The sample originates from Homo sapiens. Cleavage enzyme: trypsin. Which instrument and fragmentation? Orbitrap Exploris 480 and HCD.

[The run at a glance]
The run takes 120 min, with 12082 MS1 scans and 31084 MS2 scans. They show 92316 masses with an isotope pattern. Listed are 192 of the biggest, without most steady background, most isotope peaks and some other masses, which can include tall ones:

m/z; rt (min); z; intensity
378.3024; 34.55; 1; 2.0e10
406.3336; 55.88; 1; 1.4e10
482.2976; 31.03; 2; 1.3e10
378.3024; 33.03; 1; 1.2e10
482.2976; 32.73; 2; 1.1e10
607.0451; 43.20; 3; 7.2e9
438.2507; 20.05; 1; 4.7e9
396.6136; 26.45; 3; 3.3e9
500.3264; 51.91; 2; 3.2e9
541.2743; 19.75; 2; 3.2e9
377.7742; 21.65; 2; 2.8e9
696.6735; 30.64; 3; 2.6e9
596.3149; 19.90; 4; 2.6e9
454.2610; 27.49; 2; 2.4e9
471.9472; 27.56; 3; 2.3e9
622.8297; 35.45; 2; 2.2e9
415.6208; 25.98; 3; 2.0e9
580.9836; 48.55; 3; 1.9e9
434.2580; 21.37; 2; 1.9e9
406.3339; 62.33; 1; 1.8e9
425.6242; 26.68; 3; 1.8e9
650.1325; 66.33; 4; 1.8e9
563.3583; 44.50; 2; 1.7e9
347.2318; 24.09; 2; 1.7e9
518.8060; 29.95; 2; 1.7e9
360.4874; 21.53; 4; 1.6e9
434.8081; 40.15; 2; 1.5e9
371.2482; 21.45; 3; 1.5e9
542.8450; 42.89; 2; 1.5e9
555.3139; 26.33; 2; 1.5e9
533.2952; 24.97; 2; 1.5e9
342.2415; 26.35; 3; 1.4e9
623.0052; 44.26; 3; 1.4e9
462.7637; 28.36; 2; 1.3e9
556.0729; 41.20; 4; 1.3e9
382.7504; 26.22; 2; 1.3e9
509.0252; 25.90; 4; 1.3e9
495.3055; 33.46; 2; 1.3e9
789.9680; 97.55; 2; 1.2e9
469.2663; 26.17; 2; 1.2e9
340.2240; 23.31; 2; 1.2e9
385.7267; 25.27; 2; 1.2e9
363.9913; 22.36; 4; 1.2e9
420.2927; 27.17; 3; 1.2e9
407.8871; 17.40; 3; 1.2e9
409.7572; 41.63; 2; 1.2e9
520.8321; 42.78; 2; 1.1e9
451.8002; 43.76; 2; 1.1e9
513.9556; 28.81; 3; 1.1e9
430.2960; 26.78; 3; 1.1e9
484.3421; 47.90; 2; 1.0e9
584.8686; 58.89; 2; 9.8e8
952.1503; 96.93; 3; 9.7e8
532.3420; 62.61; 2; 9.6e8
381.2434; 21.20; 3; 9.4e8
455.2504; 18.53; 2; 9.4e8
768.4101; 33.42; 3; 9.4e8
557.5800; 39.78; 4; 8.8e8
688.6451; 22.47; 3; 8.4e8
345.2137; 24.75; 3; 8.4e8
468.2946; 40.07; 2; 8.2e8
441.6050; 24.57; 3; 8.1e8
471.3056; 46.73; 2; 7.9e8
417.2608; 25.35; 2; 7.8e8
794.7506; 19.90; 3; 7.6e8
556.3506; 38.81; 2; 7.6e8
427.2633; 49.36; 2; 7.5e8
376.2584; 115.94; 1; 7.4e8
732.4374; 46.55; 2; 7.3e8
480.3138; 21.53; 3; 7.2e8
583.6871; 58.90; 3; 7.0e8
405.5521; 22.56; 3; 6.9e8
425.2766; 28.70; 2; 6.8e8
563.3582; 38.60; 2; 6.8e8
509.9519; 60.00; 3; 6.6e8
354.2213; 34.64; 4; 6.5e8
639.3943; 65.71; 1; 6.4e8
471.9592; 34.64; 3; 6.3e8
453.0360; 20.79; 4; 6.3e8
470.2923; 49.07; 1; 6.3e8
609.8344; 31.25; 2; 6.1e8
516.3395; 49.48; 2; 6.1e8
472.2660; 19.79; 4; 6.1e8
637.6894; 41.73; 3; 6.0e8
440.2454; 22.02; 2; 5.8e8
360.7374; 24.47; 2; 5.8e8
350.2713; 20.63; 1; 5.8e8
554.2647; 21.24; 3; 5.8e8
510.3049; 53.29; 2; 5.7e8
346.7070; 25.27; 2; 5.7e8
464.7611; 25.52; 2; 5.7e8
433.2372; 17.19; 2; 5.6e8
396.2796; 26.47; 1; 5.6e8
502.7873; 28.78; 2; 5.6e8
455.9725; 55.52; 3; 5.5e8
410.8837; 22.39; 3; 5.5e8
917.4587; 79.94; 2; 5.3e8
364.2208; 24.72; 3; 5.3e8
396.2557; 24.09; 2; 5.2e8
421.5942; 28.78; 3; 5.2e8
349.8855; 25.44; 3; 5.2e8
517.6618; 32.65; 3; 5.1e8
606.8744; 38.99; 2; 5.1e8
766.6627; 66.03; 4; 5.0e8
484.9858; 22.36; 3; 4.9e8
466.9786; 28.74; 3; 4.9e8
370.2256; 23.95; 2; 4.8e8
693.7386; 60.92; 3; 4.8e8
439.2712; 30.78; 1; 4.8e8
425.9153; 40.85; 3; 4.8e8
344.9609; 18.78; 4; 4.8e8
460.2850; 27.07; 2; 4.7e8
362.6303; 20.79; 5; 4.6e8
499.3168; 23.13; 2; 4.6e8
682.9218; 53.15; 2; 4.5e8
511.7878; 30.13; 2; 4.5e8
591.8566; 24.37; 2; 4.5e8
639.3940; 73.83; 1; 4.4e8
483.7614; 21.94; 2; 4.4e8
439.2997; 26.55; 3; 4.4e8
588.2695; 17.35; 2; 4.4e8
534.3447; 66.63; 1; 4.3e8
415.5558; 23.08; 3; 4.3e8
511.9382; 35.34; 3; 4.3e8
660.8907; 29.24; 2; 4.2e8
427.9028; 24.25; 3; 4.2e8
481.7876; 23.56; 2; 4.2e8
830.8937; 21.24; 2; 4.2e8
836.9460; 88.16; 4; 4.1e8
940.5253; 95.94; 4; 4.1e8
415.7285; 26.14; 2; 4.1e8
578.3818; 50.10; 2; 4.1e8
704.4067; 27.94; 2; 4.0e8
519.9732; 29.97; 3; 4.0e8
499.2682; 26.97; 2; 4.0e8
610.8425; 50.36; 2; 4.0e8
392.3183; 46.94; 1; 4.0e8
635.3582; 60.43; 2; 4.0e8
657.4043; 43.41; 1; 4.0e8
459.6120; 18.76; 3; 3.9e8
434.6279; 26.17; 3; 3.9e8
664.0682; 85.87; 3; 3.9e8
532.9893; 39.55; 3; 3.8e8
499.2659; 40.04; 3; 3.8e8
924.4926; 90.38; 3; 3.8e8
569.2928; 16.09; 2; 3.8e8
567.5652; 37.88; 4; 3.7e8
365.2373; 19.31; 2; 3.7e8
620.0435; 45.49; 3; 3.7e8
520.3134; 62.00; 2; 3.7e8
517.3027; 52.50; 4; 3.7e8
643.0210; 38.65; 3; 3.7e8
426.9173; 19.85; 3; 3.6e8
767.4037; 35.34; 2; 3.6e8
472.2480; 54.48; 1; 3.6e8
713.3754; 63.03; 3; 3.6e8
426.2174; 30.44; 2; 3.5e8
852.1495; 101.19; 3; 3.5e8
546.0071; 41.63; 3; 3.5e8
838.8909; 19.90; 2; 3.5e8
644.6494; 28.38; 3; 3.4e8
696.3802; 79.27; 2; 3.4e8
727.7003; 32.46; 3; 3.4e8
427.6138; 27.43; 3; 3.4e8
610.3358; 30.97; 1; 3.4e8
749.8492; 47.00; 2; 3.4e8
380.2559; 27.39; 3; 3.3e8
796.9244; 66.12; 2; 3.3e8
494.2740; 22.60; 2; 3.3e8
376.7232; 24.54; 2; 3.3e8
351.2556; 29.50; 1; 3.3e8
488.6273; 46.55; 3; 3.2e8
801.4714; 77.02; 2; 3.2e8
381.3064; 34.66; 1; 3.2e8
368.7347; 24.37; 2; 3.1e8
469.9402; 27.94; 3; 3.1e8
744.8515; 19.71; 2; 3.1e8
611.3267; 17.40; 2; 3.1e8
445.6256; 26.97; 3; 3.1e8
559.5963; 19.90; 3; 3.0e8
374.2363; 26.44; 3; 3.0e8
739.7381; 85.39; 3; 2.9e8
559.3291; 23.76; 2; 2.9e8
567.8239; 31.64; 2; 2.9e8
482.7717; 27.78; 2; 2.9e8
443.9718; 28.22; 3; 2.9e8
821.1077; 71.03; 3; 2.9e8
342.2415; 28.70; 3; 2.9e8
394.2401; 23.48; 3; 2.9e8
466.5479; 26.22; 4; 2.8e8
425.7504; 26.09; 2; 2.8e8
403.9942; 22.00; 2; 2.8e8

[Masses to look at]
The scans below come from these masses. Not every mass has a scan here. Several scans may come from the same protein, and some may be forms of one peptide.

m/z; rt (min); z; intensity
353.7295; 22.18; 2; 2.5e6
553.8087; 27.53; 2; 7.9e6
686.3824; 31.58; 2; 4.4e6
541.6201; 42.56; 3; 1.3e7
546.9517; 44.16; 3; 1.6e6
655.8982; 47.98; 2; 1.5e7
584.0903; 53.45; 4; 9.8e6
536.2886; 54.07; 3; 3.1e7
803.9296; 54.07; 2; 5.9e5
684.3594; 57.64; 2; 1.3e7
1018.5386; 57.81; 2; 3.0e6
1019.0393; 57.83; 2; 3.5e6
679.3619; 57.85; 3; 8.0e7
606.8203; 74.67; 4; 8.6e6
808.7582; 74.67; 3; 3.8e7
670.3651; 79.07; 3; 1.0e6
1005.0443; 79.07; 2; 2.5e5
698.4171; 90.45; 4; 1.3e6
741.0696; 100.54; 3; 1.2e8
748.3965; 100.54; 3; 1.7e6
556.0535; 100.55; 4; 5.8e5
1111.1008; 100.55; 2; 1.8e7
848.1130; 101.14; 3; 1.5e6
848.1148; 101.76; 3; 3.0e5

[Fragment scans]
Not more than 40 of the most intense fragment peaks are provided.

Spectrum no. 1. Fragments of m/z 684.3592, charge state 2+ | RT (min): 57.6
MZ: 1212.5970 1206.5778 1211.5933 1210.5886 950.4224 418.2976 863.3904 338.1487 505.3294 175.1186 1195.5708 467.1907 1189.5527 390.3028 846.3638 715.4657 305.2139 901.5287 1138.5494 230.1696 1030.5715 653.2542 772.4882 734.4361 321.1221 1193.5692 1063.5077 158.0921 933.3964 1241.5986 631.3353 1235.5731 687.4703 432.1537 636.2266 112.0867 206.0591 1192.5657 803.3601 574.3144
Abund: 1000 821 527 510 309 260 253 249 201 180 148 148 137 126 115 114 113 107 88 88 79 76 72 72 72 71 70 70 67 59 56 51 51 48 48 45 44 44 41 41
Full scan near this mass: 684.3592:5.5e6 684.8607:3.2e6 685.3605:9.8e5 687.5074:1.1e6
Shortlist:
1. [+304.2071]-LSPLGEEM[+31.9898]R (90%)
Source protein: Apolipoprotein A-I (APOA1, P02647)
Peaks accounted for: 112.0867 immonium R-17 | 158.0921 y1-17 | 175.1186 y1 | 305.2139 intact tag | 321.1221 y2-17 | 338.1487 y2 | 390.3028 a1 | 418.2976 b1 | 467.1907 y3 | 505.3294 b2 | 636.2266 y5-17 | 653.2542 y5 | 687.4703 a4 | 715.4657 b4 | 772.4882 b5 | 846.3638 y7-17 | 863.3904 y7 | 901.5287 b6 | 933.3964 y8-17 | 950.4224 y8 | 1030.5715 b7

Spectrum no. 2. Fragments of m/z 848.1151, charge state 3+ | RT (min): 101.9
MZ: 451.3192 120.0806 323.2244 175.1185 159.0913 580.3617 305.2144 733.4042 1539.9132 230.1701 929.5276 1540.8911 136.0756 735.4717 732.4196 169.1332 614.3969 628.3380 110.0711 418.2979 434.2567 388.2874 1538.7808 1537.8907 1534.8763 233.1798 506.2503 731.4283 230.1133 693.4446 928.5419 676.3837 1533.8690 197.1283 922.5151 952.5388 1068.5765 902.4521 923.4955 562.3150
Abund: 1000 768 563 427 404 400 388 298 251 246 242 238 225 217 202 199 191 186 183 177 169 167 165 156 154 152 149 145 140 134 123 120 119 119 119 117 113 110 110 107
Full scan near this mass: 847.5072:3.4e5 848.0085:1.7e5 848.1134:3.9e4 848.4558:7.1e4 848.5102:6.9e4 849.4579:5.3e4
Shortlist:
1. [+304.2071]-EQLGPVTQEFWDN[+0.9840]LEK[+304.2071] (35%)
2. [+304.2071]-EQLGPVTQ[+0.9840]EFWDNLEK[+304.2071] (25%)
3. [+304.2071]-EQ[+0.9840]LGPVTQEFWDNLEK[+304.2071] (15%)
4. [+304.2071]-EQLGPVTQEFWDNLEK[+304.2071] at M+1 (5%)
Source protein: Apolipoprotein A-I (APOA1, P02647), if the peptide is right
Peaks accounted for (first sequence): 120.0806 immonium F | 159.0913 immonium W | 305.2144 intact tag | 434.2567 b1 | 451.3192 y1 | 562.3150 b2 | 580.3617 y2 | 693.4446 y3 | 732.4196 b4 | 923.4955 y5 | 928.5419 b6

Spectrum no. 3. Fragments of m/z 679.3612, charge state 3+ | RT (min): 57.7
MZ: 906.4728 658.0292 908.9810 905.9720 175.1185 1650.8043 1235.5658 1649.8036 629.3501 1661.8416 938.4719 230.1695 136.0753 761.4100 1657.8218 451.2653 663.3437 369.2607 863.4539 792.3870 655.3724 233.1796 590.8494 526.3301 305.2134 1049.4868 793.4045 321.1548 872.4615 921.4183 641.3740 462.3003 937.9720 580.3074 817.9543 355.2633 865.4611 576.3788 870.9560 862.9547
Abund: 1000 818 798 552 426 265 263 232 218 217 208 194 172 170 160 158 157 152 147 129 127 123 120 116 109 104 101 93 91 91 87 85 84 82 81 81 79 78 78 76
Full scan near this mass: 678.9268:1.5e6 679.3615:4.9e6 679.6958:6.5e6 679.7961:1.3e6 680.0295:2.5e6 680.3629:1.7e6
Shortlist:
1. [+304.2071]-K[+304.2071]WQEEM[+15.9949]ELYR (99%)
Source protein: Apolipoprotein A-I (APOA1, P02647)
Peaks accounted for: 136.0753 immonium Y | 175.1185 y1 | 305.2134 intact tag | 321.1548 y2-17 | 369.2607 b1^2+ | 451.2653 y3 | 462.3003 b2^2+ | 526.3301 b3^2+ | 580.3074 y4 | 590.8494 b4^2+ | 655.3724 b5^2+ | 658.0292 prec-64^3+ | 663.3437 y5-64 | 792.3870 y6-64 | 793.4045 b7^2+ | 1049.4868 y8-64 | 1235.5658 y9-64

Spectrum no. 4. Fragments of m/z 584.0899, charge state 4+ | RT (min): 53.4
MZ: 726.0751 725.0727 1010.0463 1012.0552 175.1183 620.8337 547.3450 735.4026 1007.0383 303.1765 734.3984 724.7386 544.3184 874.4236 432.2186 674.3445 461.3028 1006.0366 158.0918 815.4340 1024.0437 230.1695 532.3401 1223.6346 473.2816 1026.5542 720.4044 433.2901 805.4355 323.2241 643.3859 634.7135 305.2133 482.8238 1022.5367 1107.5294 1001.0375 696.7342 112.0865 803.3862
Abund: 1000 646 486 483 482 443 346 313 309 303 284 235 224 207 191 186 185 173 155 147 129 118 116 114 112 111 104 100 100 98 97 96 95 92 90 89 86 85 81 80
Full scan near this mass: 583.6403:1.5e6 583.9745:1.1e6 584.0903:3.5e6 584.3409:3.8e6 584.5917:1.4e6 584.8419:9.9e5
Shortlist:
1. [+304.2071]-QK[+304.2071]VEPLRAELQ[+0.9840]EGAR (98%)
Source protein: Apolipoprotein A-I (APOA1, P02647)
Peaks accounted for: 112.0865 immonium R-17 | 158.0918 y1-17 | 175.1183 y1 | 303.1765 y3 | 305.2133 intact tag | 432.2186 y4 | 433.2901 b2^2+ | 482.8238 b3^2+ | 547.3450 b4^2+ | 620.8337 y11^2+ | 634.7135 b11^3+ | 674.3445 y6 | 696.7342 b13^3+ | 803.3862 y7 | 874.4236 y8 | 1223.6346 y11-17

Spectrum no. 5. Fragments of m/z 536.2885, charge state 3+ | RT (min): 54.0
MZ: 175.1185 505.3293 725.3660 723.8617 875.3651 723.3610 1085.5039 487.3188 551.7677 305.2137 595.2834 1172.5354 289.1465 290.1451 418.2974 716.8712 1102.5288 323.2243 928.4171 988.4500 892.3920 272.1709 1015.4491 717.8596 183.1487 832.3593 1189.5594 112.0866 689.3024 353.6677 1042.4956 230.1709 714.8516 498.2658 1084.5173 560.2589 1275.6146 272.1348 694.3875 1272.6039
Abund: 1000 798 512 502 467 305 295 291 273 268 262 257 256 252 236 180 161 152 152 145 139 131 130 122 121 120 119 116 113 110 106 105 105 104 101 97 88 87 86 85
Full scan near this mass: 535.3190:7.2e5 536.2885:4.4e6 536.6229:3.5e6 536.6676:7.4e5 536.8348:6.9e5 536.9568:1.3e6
Against scan 1, this peptide measures about 239.14 Da heavier. Shared peaks include that scan's b1, b2 and y1. Shifted by that mass: that scan's y5 to 892.3920 (y7 here), y7 to 1102.5288 (y9 here), y8 to 1189.5594 (y10 here).
Shortlist:
1. [+304.2071]-LSPLGEEMRDR (99%)
Source protein: Apolipoprotein A-I (APOA1, P02647)
Peaks accounted for: 112.0866 immonium R-17 | 175.1185 y1 | 272.1348 y2-18 | 289.1465 y4^2+ | 290.1451 y2 | 305.2137 intact tag | 353.6677 y5^2+ | 418.2974 b1 | 487.3188 b2-18 | 505.3293 b2 | 551.7677 y9^2+ | 560.2589 y4-17 | 595.2834 y10^2+ | 689.3024 y5-17 | 716.8712 b10^2+ | 875.3651 y7-17 | 892.3920 y7 | 988.4500 y8-17 | 1084.5173 y9-18 | 1085.5039 y9-17 | 1102.5288 y9 | 1172.5354 y10-17 | 1189.5594 y10

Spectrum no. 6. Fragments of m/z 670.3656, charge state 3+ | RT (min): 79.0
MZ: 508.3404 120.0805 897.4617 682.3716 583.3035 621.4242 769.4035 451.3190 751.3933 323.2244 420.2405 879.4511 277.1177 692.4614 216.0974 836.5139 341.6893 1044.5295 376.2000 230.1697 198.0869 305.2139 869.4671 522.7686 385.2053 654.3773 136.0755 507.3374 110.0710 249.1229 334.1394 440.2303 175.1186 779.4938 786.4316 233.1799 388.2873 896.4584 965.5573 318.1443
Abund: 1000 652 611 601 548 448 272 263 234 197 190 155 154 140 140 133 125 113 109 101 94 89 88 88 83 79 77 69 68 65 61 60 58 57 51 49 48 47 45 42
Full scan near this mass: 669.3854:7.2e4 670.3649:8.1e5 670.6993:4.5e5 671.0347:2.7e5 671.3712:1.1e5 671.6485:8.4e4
Shortlist:
1. [+304.2071]-DYVSQFEGSALGK[+304.2071] (99%)
Source protein: Apolipoprotein A-I (APOA1, P02647)
Peaks accounted for: 120.0805 immonium F | 136.0755 immonium Y | 198.0869 int(SQ-18) | 216.0974 int(SQ) | 249.1229 int(FE-28) | 277.1177 int(FE) | 305.2139 intact tag | 334.1394 int(FEG) | 420.2405 b1 | 451.3190 y1 | 508.3404 y2 | 583.3035 b2 | 621.4242 y3 | 654.3773 a3 | 682.3716 b3 | 692.4614 y4 | 751.3933 b4-18 | 769.4035 b4 | 779.4938 y5 | 836.5139 y6 | 869.4671 a5 | 879.4511 b5-18 | 897.4617 b5 | 965.5573 y7 | 1044.5295 b6

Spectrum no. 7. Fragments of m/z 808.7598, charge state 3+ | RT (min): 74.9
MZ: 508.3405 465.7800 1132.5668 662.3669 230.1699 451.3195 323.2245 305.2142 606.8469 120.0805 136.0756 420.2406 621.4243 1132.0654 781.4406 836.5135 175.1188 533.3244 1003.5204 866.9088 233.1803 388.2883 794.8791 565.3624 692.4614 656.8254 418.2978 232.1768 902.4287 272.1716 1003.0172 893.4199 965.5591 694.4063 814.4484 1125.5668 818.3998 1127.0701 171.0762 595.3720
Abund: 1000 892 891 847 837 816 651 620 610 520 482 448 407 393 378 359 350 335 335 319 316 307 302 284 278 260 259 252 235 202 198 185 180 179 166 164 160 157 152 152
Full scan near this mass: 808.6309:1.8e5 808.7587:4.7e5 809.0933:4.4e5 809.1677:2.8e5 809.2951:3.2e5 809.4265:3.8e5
Against scan 6, this peptide measures about 415.18 Da heavier. Recurring here: scan 6's b1, y1, y2, y3, y4, y6 and y7.
Shortlist:
1. [+304.2071]-DSGRDYVSQFEGSALGK[+304.2071] (99%)
Source protein: Apolipoprotein A-I (APOA1, P02647)
Peaks accounted for: 120.0805 immonium F | 136.0756 immonium Y | 305.2142 intact tag | 420.2406 b1 | 451.3195 y1 | 508.3405 y2 | 621.4243 y3 | 656.8254 b9^2+ | 692.4614 y4 | 794.8791 b11^2+ | 818.3998 b5-17 | 836.5135 y6 | 866.9088 b13^2+ | 893.4199 b14-18^2+ | 902.4287 b14^2+ | 965.5591 y7 | 1003.0172 y16^2+ | 1003.5204 y16^2+ isotope

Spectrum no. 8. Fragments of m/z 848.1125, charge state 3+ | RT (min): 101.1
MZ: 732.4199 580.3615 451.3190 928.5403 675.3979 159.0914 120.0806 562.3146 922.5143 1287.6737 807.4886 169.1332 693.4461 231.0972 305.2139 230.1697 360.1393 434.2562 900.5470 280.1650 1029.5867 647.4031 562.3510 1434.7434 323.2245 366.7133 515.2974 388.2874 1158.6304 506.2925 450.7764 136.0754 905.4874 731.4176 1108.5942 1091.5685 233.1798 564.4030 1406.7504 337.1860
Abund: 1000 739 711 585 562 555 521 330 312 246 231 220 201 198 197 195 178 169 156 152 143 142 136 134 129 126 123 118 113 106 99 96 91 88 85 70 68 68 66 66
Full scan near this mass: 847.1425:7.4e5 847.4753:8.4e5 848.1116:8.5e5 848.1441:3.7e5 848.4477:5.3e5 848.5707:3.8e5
Shortlist:
1. [+304.2071]-EQLGPVTQ[+0.9840]EFWDNLEK[+304.2071] (99%)
Source protein: Apolipoprotein A-I (APOA1, P02647)
Peaks accounted for: 120.0806 immonium F | 159.0914 immonium W | 231.0972 int(TQ[+0.9840]) | 305.2139 intact tag | 360.1393 int(TQ[+0.9840]E) | 434.2562 b1 | 451.3190 y1 | 562.3146 b2 | 562.3510 y2-18 | 580.3615 y2 | 647.4031 a3 | 675.3979 b3 | 693.4461 y3 | 732.4199 b4 | 807.4886 y4 | 900.5470 a6 | 905.4874 y5-17 | 922.5143 y5 | 928.5403 b6 | 1029.5867 b7 | 1091.5685 y6-17 | 1108.5942 y6 | 1158.6304 b8 | 1287.6737 b9 | 1406.7504 a10 | 1434.7434 b10

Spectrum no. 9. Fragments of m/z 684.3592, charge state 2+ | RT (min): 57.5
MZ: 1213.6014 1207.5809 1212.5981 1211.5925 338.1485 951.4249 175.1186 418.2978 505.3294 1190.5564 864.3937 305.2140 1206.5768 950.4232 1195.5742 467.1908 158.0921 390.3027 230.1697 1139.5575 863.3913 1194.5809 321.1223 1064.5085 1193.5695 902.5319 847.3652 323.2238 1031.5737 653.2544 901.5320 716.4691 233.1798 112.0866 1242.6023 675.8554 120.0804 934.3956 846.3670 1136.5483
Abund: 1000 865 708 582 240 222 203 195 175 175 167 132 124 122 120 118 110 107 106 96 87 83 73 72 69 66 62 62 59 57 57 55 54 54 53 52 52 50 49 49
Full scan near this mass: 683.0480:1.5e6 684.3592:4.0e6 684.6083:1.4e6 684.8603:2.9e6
Same precursor as scan 1 and at about the same time. Recurring here: scan 1's b2, b6, y1, y2, y3, y5, y7 and y8.
Shortlist:
1. [+304.2071]-LSPLGEEM[+31.9898]R (90%)
Source protein: Apolipoprotein A-I (APOA1, P02647)
Peaks accounted for: 112.0866 immonium R-17 | 158.0921 y1-17 | 175.1186 y1 | 305.2140 intact tag | 321.1223 y2-17 | 338.1485 y2 | 390.3027 a1 | 418.2978 b1 | 467.1908 y3 | 505.3294 b2 | 653.2544 y5 | 846.3670 y7-17 | 863.3913 y7 | 901.5320 b6 | 950.4232 y8

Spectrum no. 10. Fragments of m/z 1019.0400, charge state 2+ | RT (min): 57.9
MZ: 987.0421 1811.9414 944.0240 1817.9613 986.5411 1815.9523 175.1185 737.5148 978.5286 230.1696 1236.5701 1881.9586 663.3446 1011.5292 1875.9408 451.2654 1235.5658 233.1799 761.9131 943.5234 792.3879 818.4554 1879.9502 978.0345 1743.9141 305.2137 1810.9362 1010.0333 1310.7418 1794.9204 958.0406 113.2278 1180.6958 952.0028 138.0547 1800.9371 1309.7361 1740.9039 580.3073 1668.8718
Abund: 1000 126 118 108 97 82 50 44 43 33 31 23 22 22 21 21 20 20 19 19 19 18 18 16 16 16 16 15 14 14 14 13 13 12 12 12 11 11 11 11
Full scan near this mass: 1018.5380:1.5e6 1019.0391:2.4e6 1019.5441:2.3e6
Shortlist:
1. [+304.2071]-K[+304.2071]WQEEM[+15.9949]ELYR at M+1 (90%)
Source protein: Apolipoprotein A-I (APOA1, P02647)
Peaks accounted for: 175.1185 y1 | 305.2137 intact tag | 451.2654 y3 | 580.3073 y4 | 663.3446 y5-64 | 737.5148 b1 | 792.3879 y6-64 | 986.5411 prec-64^2+ | 987.0421 prec-64^2+ isotope | 1010.0333 prec-17^2+ | 1180.6958 b4 | 1235.5658 y9-64 | 1236.5701 y9-64 isotope | 1309.7361 b5 | 1310.7418 b5 isotope

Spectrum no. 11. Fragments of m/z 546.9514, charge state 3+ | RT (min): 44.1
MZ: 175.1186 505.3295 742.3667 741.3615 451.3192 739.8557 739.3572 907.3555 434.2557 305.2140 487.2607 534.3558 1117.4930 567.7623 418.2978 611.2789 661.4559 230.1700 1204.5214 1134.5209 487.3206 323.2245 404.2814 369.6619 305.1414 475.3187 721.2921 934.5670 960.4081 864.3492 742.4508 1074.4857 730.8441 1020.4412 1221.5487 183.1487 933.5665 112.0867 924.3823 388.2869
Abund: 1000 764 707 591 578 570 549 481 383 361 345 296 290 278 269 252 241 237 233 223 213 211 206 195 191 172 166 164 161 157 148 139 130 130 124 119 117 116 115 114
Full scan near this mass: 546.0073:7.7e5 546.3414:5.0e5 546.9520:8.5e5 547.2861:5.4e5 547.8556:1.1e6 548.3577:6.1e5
Against scan 5, the neutral mass is about 31.99 Da heavier. Shared peaks include that scan's b1, b2 and y1. Shifted by that mass, divided by the ion's charge: that scan's y4^2+ to 305.1414, y5^2+ to 369.6619, y7 to 924.3823, y9 to 1134.5209, y9^2+ to 567.7623.
Shortlist:
1. [+304.2071]-LSPLGEEM[+31.9898]RDR (85%)
Source protein: Apolipoprotein A-I (APOA1, P02647)
Peaks accounted for: 112.0867 immonium R-17 | 175.1186 y1 | 305.1414 y4^2+ | 305.2140 intact tag | 369.6619 y5^2+ | 418.2978 b1 | 487.3206 b2-18 | 505.3295 b2 | 567.7623 y9^2+ | 611.2789 y10^2+ | 721.2921 y5-17 | 907.3555 y7-17 | 924.3823 y7 | 1020.4412 y8-17 | 1117.4930 y9-17 | 1134.5209 y9 | 1204.5214 y10-17 | 1221.5487 y10

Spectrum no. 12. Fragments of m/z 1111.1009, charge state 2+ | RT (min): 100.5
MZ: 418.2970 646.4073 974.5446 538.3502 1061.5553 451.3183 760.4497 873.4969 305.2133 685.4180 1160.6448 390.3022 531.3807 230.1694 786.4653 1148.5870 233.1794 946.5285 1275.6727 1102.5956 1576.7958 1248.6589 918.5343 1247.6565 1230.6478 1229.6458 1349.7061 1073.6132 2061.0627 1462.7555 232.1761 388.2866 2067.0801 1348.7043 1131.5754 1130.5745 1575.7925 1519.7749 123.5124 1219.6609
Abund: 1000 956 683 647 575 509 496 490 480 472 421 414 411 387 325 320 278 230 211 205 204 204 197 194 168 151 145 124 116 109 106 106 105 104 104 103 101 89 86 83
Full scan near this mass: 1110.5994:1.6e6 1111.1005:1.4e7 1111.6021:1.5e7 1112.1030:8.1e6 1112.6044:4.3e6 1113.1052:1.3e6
Shortlist:
1. [+304.2071]-LLDNWDSVTSTFSK[+304.2071] (99%)
Source protein: Apolipoprotein A-I (APOA1, P02647)
Peaks accounted for: 305.2133 intact tag | 390.3022 a1 | 418.2970 b1 | 451.3183 y1 | 531.3807 b2 | 538.3502 y2 | 646.4073 b3 | 685.4180 y3 | 760.4497 b4 | 786.4653 y4 | 873.4969 y5 | 918.5343 a5 | 946.5285 b5 | 974.5446 y6 | 1061.5553 b6 | 1073.6132 y7 | 1102.5956 prec-17^2+ | 1130.5745 b7-18 | 1131.5754 b7-18 isotope | 1148.5870 b7 | 1160.6448 y8 | 1219.6609 a8 | 1229.6458 b8-18 | 1230.6478 b8-18 isotope | 1247.6565 b8 | 1248.6589 b8 isotope | 1275.6727 y9 | 1348.7043 b9 | 1349.7061 b9 isotope | 1575.7925 y11

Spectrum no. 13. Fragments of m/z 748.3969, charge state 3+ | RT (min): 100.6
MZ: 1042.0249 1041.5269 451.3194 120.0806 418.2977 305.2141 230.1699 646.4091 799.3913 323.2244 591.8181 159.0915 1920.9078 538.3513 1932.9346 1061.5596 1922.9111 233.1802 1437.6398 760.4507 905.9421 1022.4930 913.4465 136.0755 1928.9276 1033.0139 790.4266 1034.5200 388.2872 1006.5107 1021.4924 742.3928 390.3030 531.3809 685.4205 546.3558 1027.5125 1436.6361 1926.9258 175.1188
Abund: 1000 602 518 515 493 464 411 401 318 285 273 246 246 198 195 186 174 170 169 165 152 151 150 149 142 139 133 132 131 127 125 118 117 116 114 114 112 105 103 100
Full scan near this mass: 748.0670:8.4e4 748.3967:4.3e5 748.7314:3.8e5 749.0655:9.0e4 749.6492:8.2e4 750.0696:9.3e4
Shortlist: unknown

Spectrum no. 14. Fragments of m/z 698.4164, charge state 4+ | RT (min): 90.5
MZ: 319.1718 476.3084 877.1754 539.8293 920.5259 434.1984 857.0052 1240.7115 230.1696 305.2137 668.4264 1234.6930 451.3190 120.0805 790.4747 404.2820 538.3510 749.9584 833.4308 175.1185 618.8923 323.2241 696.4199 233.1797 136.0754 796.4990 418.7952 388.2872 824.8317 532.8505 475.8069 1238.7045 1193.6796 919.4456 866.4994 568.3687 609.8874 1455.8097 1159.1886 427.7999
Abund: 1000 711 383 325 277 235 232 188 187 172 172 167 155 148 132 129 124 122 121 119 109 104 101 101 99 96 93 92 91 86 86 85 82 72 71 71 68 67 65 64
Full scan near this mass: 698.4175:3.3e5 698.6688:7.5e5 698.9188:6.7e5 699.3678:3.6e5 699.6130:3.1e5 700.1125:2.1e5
Shortlist:
1. [+304.2071]-VK[+304.2071]DLATVYVDVLK[+304.2071]DSGR (99%)
Source protein: Apolipoprotein A-I (APOA1, P02647)
Peaks accounted for: 136.0754 immonium Y | 175.1185 y1 | 305.2137 intact tag | 319.1718 y3 | 404.2820 b1 | 418.7952 b2^2+ | 434.1984 y4 | 476.3084 b3^2+ | 532.8505 b4^2+ | 539.8293 y7^2+ | 568.3687 b5^2+ | 609.8874 b6-18^2+ | 618.8923 b6^2+ | 668.4264 b7^2+ | 749.9584 b8^2+ | 824.8317 b14^3+ | 857.0052 b10^2+ | 866.4994 y5 | 920.5259 y14^2+ | 1193.6796 y8 | 1455.8097 y10

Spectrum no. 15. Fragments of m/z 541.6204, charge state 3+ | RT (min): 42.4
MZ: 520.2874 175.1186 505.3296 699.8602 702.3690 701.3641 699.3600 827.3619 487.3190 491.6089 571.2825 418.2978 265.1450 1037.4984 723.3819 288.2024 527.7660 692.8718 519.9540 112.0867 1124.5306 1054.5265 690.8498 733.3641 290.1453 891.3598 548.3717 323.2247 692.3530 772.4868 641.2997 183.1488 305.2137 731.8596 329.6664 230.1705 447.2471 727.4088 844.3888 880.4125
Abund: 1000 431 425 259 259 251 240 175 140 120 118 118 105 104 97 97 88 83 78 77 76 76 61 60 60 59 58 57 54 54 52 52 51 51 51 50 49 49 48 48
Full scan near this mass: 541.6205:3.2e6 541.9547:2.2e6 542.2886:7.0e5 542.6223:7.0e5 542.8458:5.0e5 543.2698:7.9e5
Compared with scan 5, this peptide measures about 16.00 Da heavier. The peaks in common include that scan's b1, b2, y1 and y2.
Shortlist:
1. [+304.2071]-LSPLGEEM[+15.9949]RDR (99%)
Source protein: Apolipoprotein A-I (APOA1, P02647)
Peaks accounted for: 112.0867 immonium R-17 | 175.1186 y1 | 290.1453 y2 | 305.2137 intact tag | 418.2978 b1 | 487.3190 b2-18 | 505.3296 b2 | 520.2874 prec-64^3+ | 772.4868 b5 | 844.3888 y7-64 | 891.3598 y7-17 | 1054.5265 y9-64

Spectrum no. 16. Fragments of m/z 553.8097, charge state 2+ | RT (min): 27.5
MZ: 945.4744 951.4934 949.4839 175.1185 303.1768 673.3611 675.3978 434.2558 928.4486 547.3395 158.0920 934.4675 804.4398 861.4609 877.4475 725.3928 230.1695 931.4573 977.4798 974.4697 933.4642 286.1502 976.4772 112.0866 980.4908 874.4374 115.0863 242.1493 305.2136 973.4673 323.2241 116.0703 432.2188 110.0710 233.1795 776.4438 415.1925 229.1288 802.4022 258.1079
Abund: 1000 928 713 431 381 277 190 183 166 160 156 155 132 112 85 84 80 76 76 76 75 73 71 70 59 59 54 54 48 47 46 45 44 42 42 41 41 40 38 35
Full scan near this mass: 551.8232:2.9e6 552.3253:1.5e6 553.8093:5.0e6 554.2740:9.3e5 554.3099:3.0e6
Relative to scan 4, the neutral mass is about 1226.73 Da lighter. Recurring here: scan 4's y1, y3 and y4.
Shortlist:
1. [+304.2071]-ELQEGAR (99%)
Source protein: Apolipoprotein A-I (APOA1, P02647)
Peaks accounted for: 112.0866 immonium R-17 | 158.0920 y1-17 | 175.1185 y1 | 229.1288 y2-17 | 258.1079 int(EGA) | 286.1502 y3-17 | 303.1768 y3 | 305.2136 intact tag | 415.1925 y4-17 | 432.2188 y4 | 434.2558 b1 | 547.3395 b2 | 673.3611 y6 | 675.3978 b3 | 776.4438 a4 | 804.4398 b4 | 861.4609 b5

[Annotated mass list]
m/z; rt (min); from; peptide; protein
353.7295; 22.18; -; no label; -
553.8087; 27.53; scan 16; [+304.2071]-ELQEGAR; APOA1
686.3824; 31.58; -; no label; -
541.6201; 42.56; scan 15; [+304.2071]-LSPLGEEM[+15.9949]RDR; APOA1
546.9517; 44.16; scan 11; [+304.2071]-LSPLGEEM[+31.9898]RDR; APOA1
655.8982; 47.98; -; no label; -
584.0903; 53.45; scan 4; [+304.2071]-QK[+304.2071]VEPLRAELQ[+0.9840]EGAR; APOA1
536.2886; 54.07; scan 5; [+304.2071]-LSPLGEEMRDR; APOA1
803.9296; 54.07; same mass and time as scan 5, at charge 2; [+304.2071]-LSPLGEEMRDR; APOA1
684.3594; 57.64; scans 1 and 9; [+304.2071]-LSPLGEEM[+31.9898]R; APOA1
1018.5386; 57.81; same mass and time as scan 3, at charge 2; [+304.2071]-K[+304.2071]WQEEM[+15.9949]ELYR; APOA1
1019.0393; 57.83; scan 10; [+304.2071]-K[+304.2071]WQEEM[+15.9949]ELYR at M+1; APOA1
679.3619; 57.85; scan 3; [+304.2071]-K[+304.2071]WQEEM[+15.9949]ELYR; APOA1
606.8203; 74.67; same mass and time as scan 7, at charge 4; [+304.2071]-DSGRDYVSQFEGSALGK[+304.2071]; APOA1
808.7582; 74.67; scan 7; [+304.2071]-DSGRDYVSQFEGSALGK[+304.2071]; APOA1
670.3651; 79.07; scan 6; [+304.2071]-DYVSQFEGSALGK[+304.2071]; APOA1
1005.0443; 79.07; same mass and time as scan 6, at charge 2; [+304.2071]-DYVSQFEGSALGK[+304.2071]; APOA1
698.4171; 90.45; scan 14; [+304.2071]-VK[+304.2071]DLATVYVDVLK[+304.2071]DSGR; APOA1
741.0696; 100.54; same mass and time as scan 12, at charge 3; [+304.2071]-LLDNWDSVTSTFSK[+304.2071]; APOA1
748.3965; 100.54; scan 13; no label; -
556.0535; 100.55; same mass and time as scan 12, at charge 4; [+304.2071]-LLDNWDSVTSTFSK[+304.2071]; APOA1
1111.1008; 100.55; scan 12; [+304.2071]-LLDNWDSVTSTFSK[+304.2071]; APOA1
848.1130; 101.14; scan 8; [+304.2071]-EQLGPVTQ[+0.9840]EFWDNLEK[+304.2071]; APOA1
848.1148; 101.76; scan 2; [+304.2071]-EQLGPVTQEFWDN[+0.9840]LEK[+304.2071] (only a guess); APOA1, if the peptide is right

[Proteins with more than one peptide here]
- Scans 1, 3, 4, 5, 6, 7, 8, 9, 10, 11, 12, 14, 15 and 16: 10 peptides of Apolipoprotein A-I (APOA1, P02647). These scans cover residues 35-64, 70-83, 86-101, 131-155 and 165-175 of its 267 residues. Scan 2 may belong here too.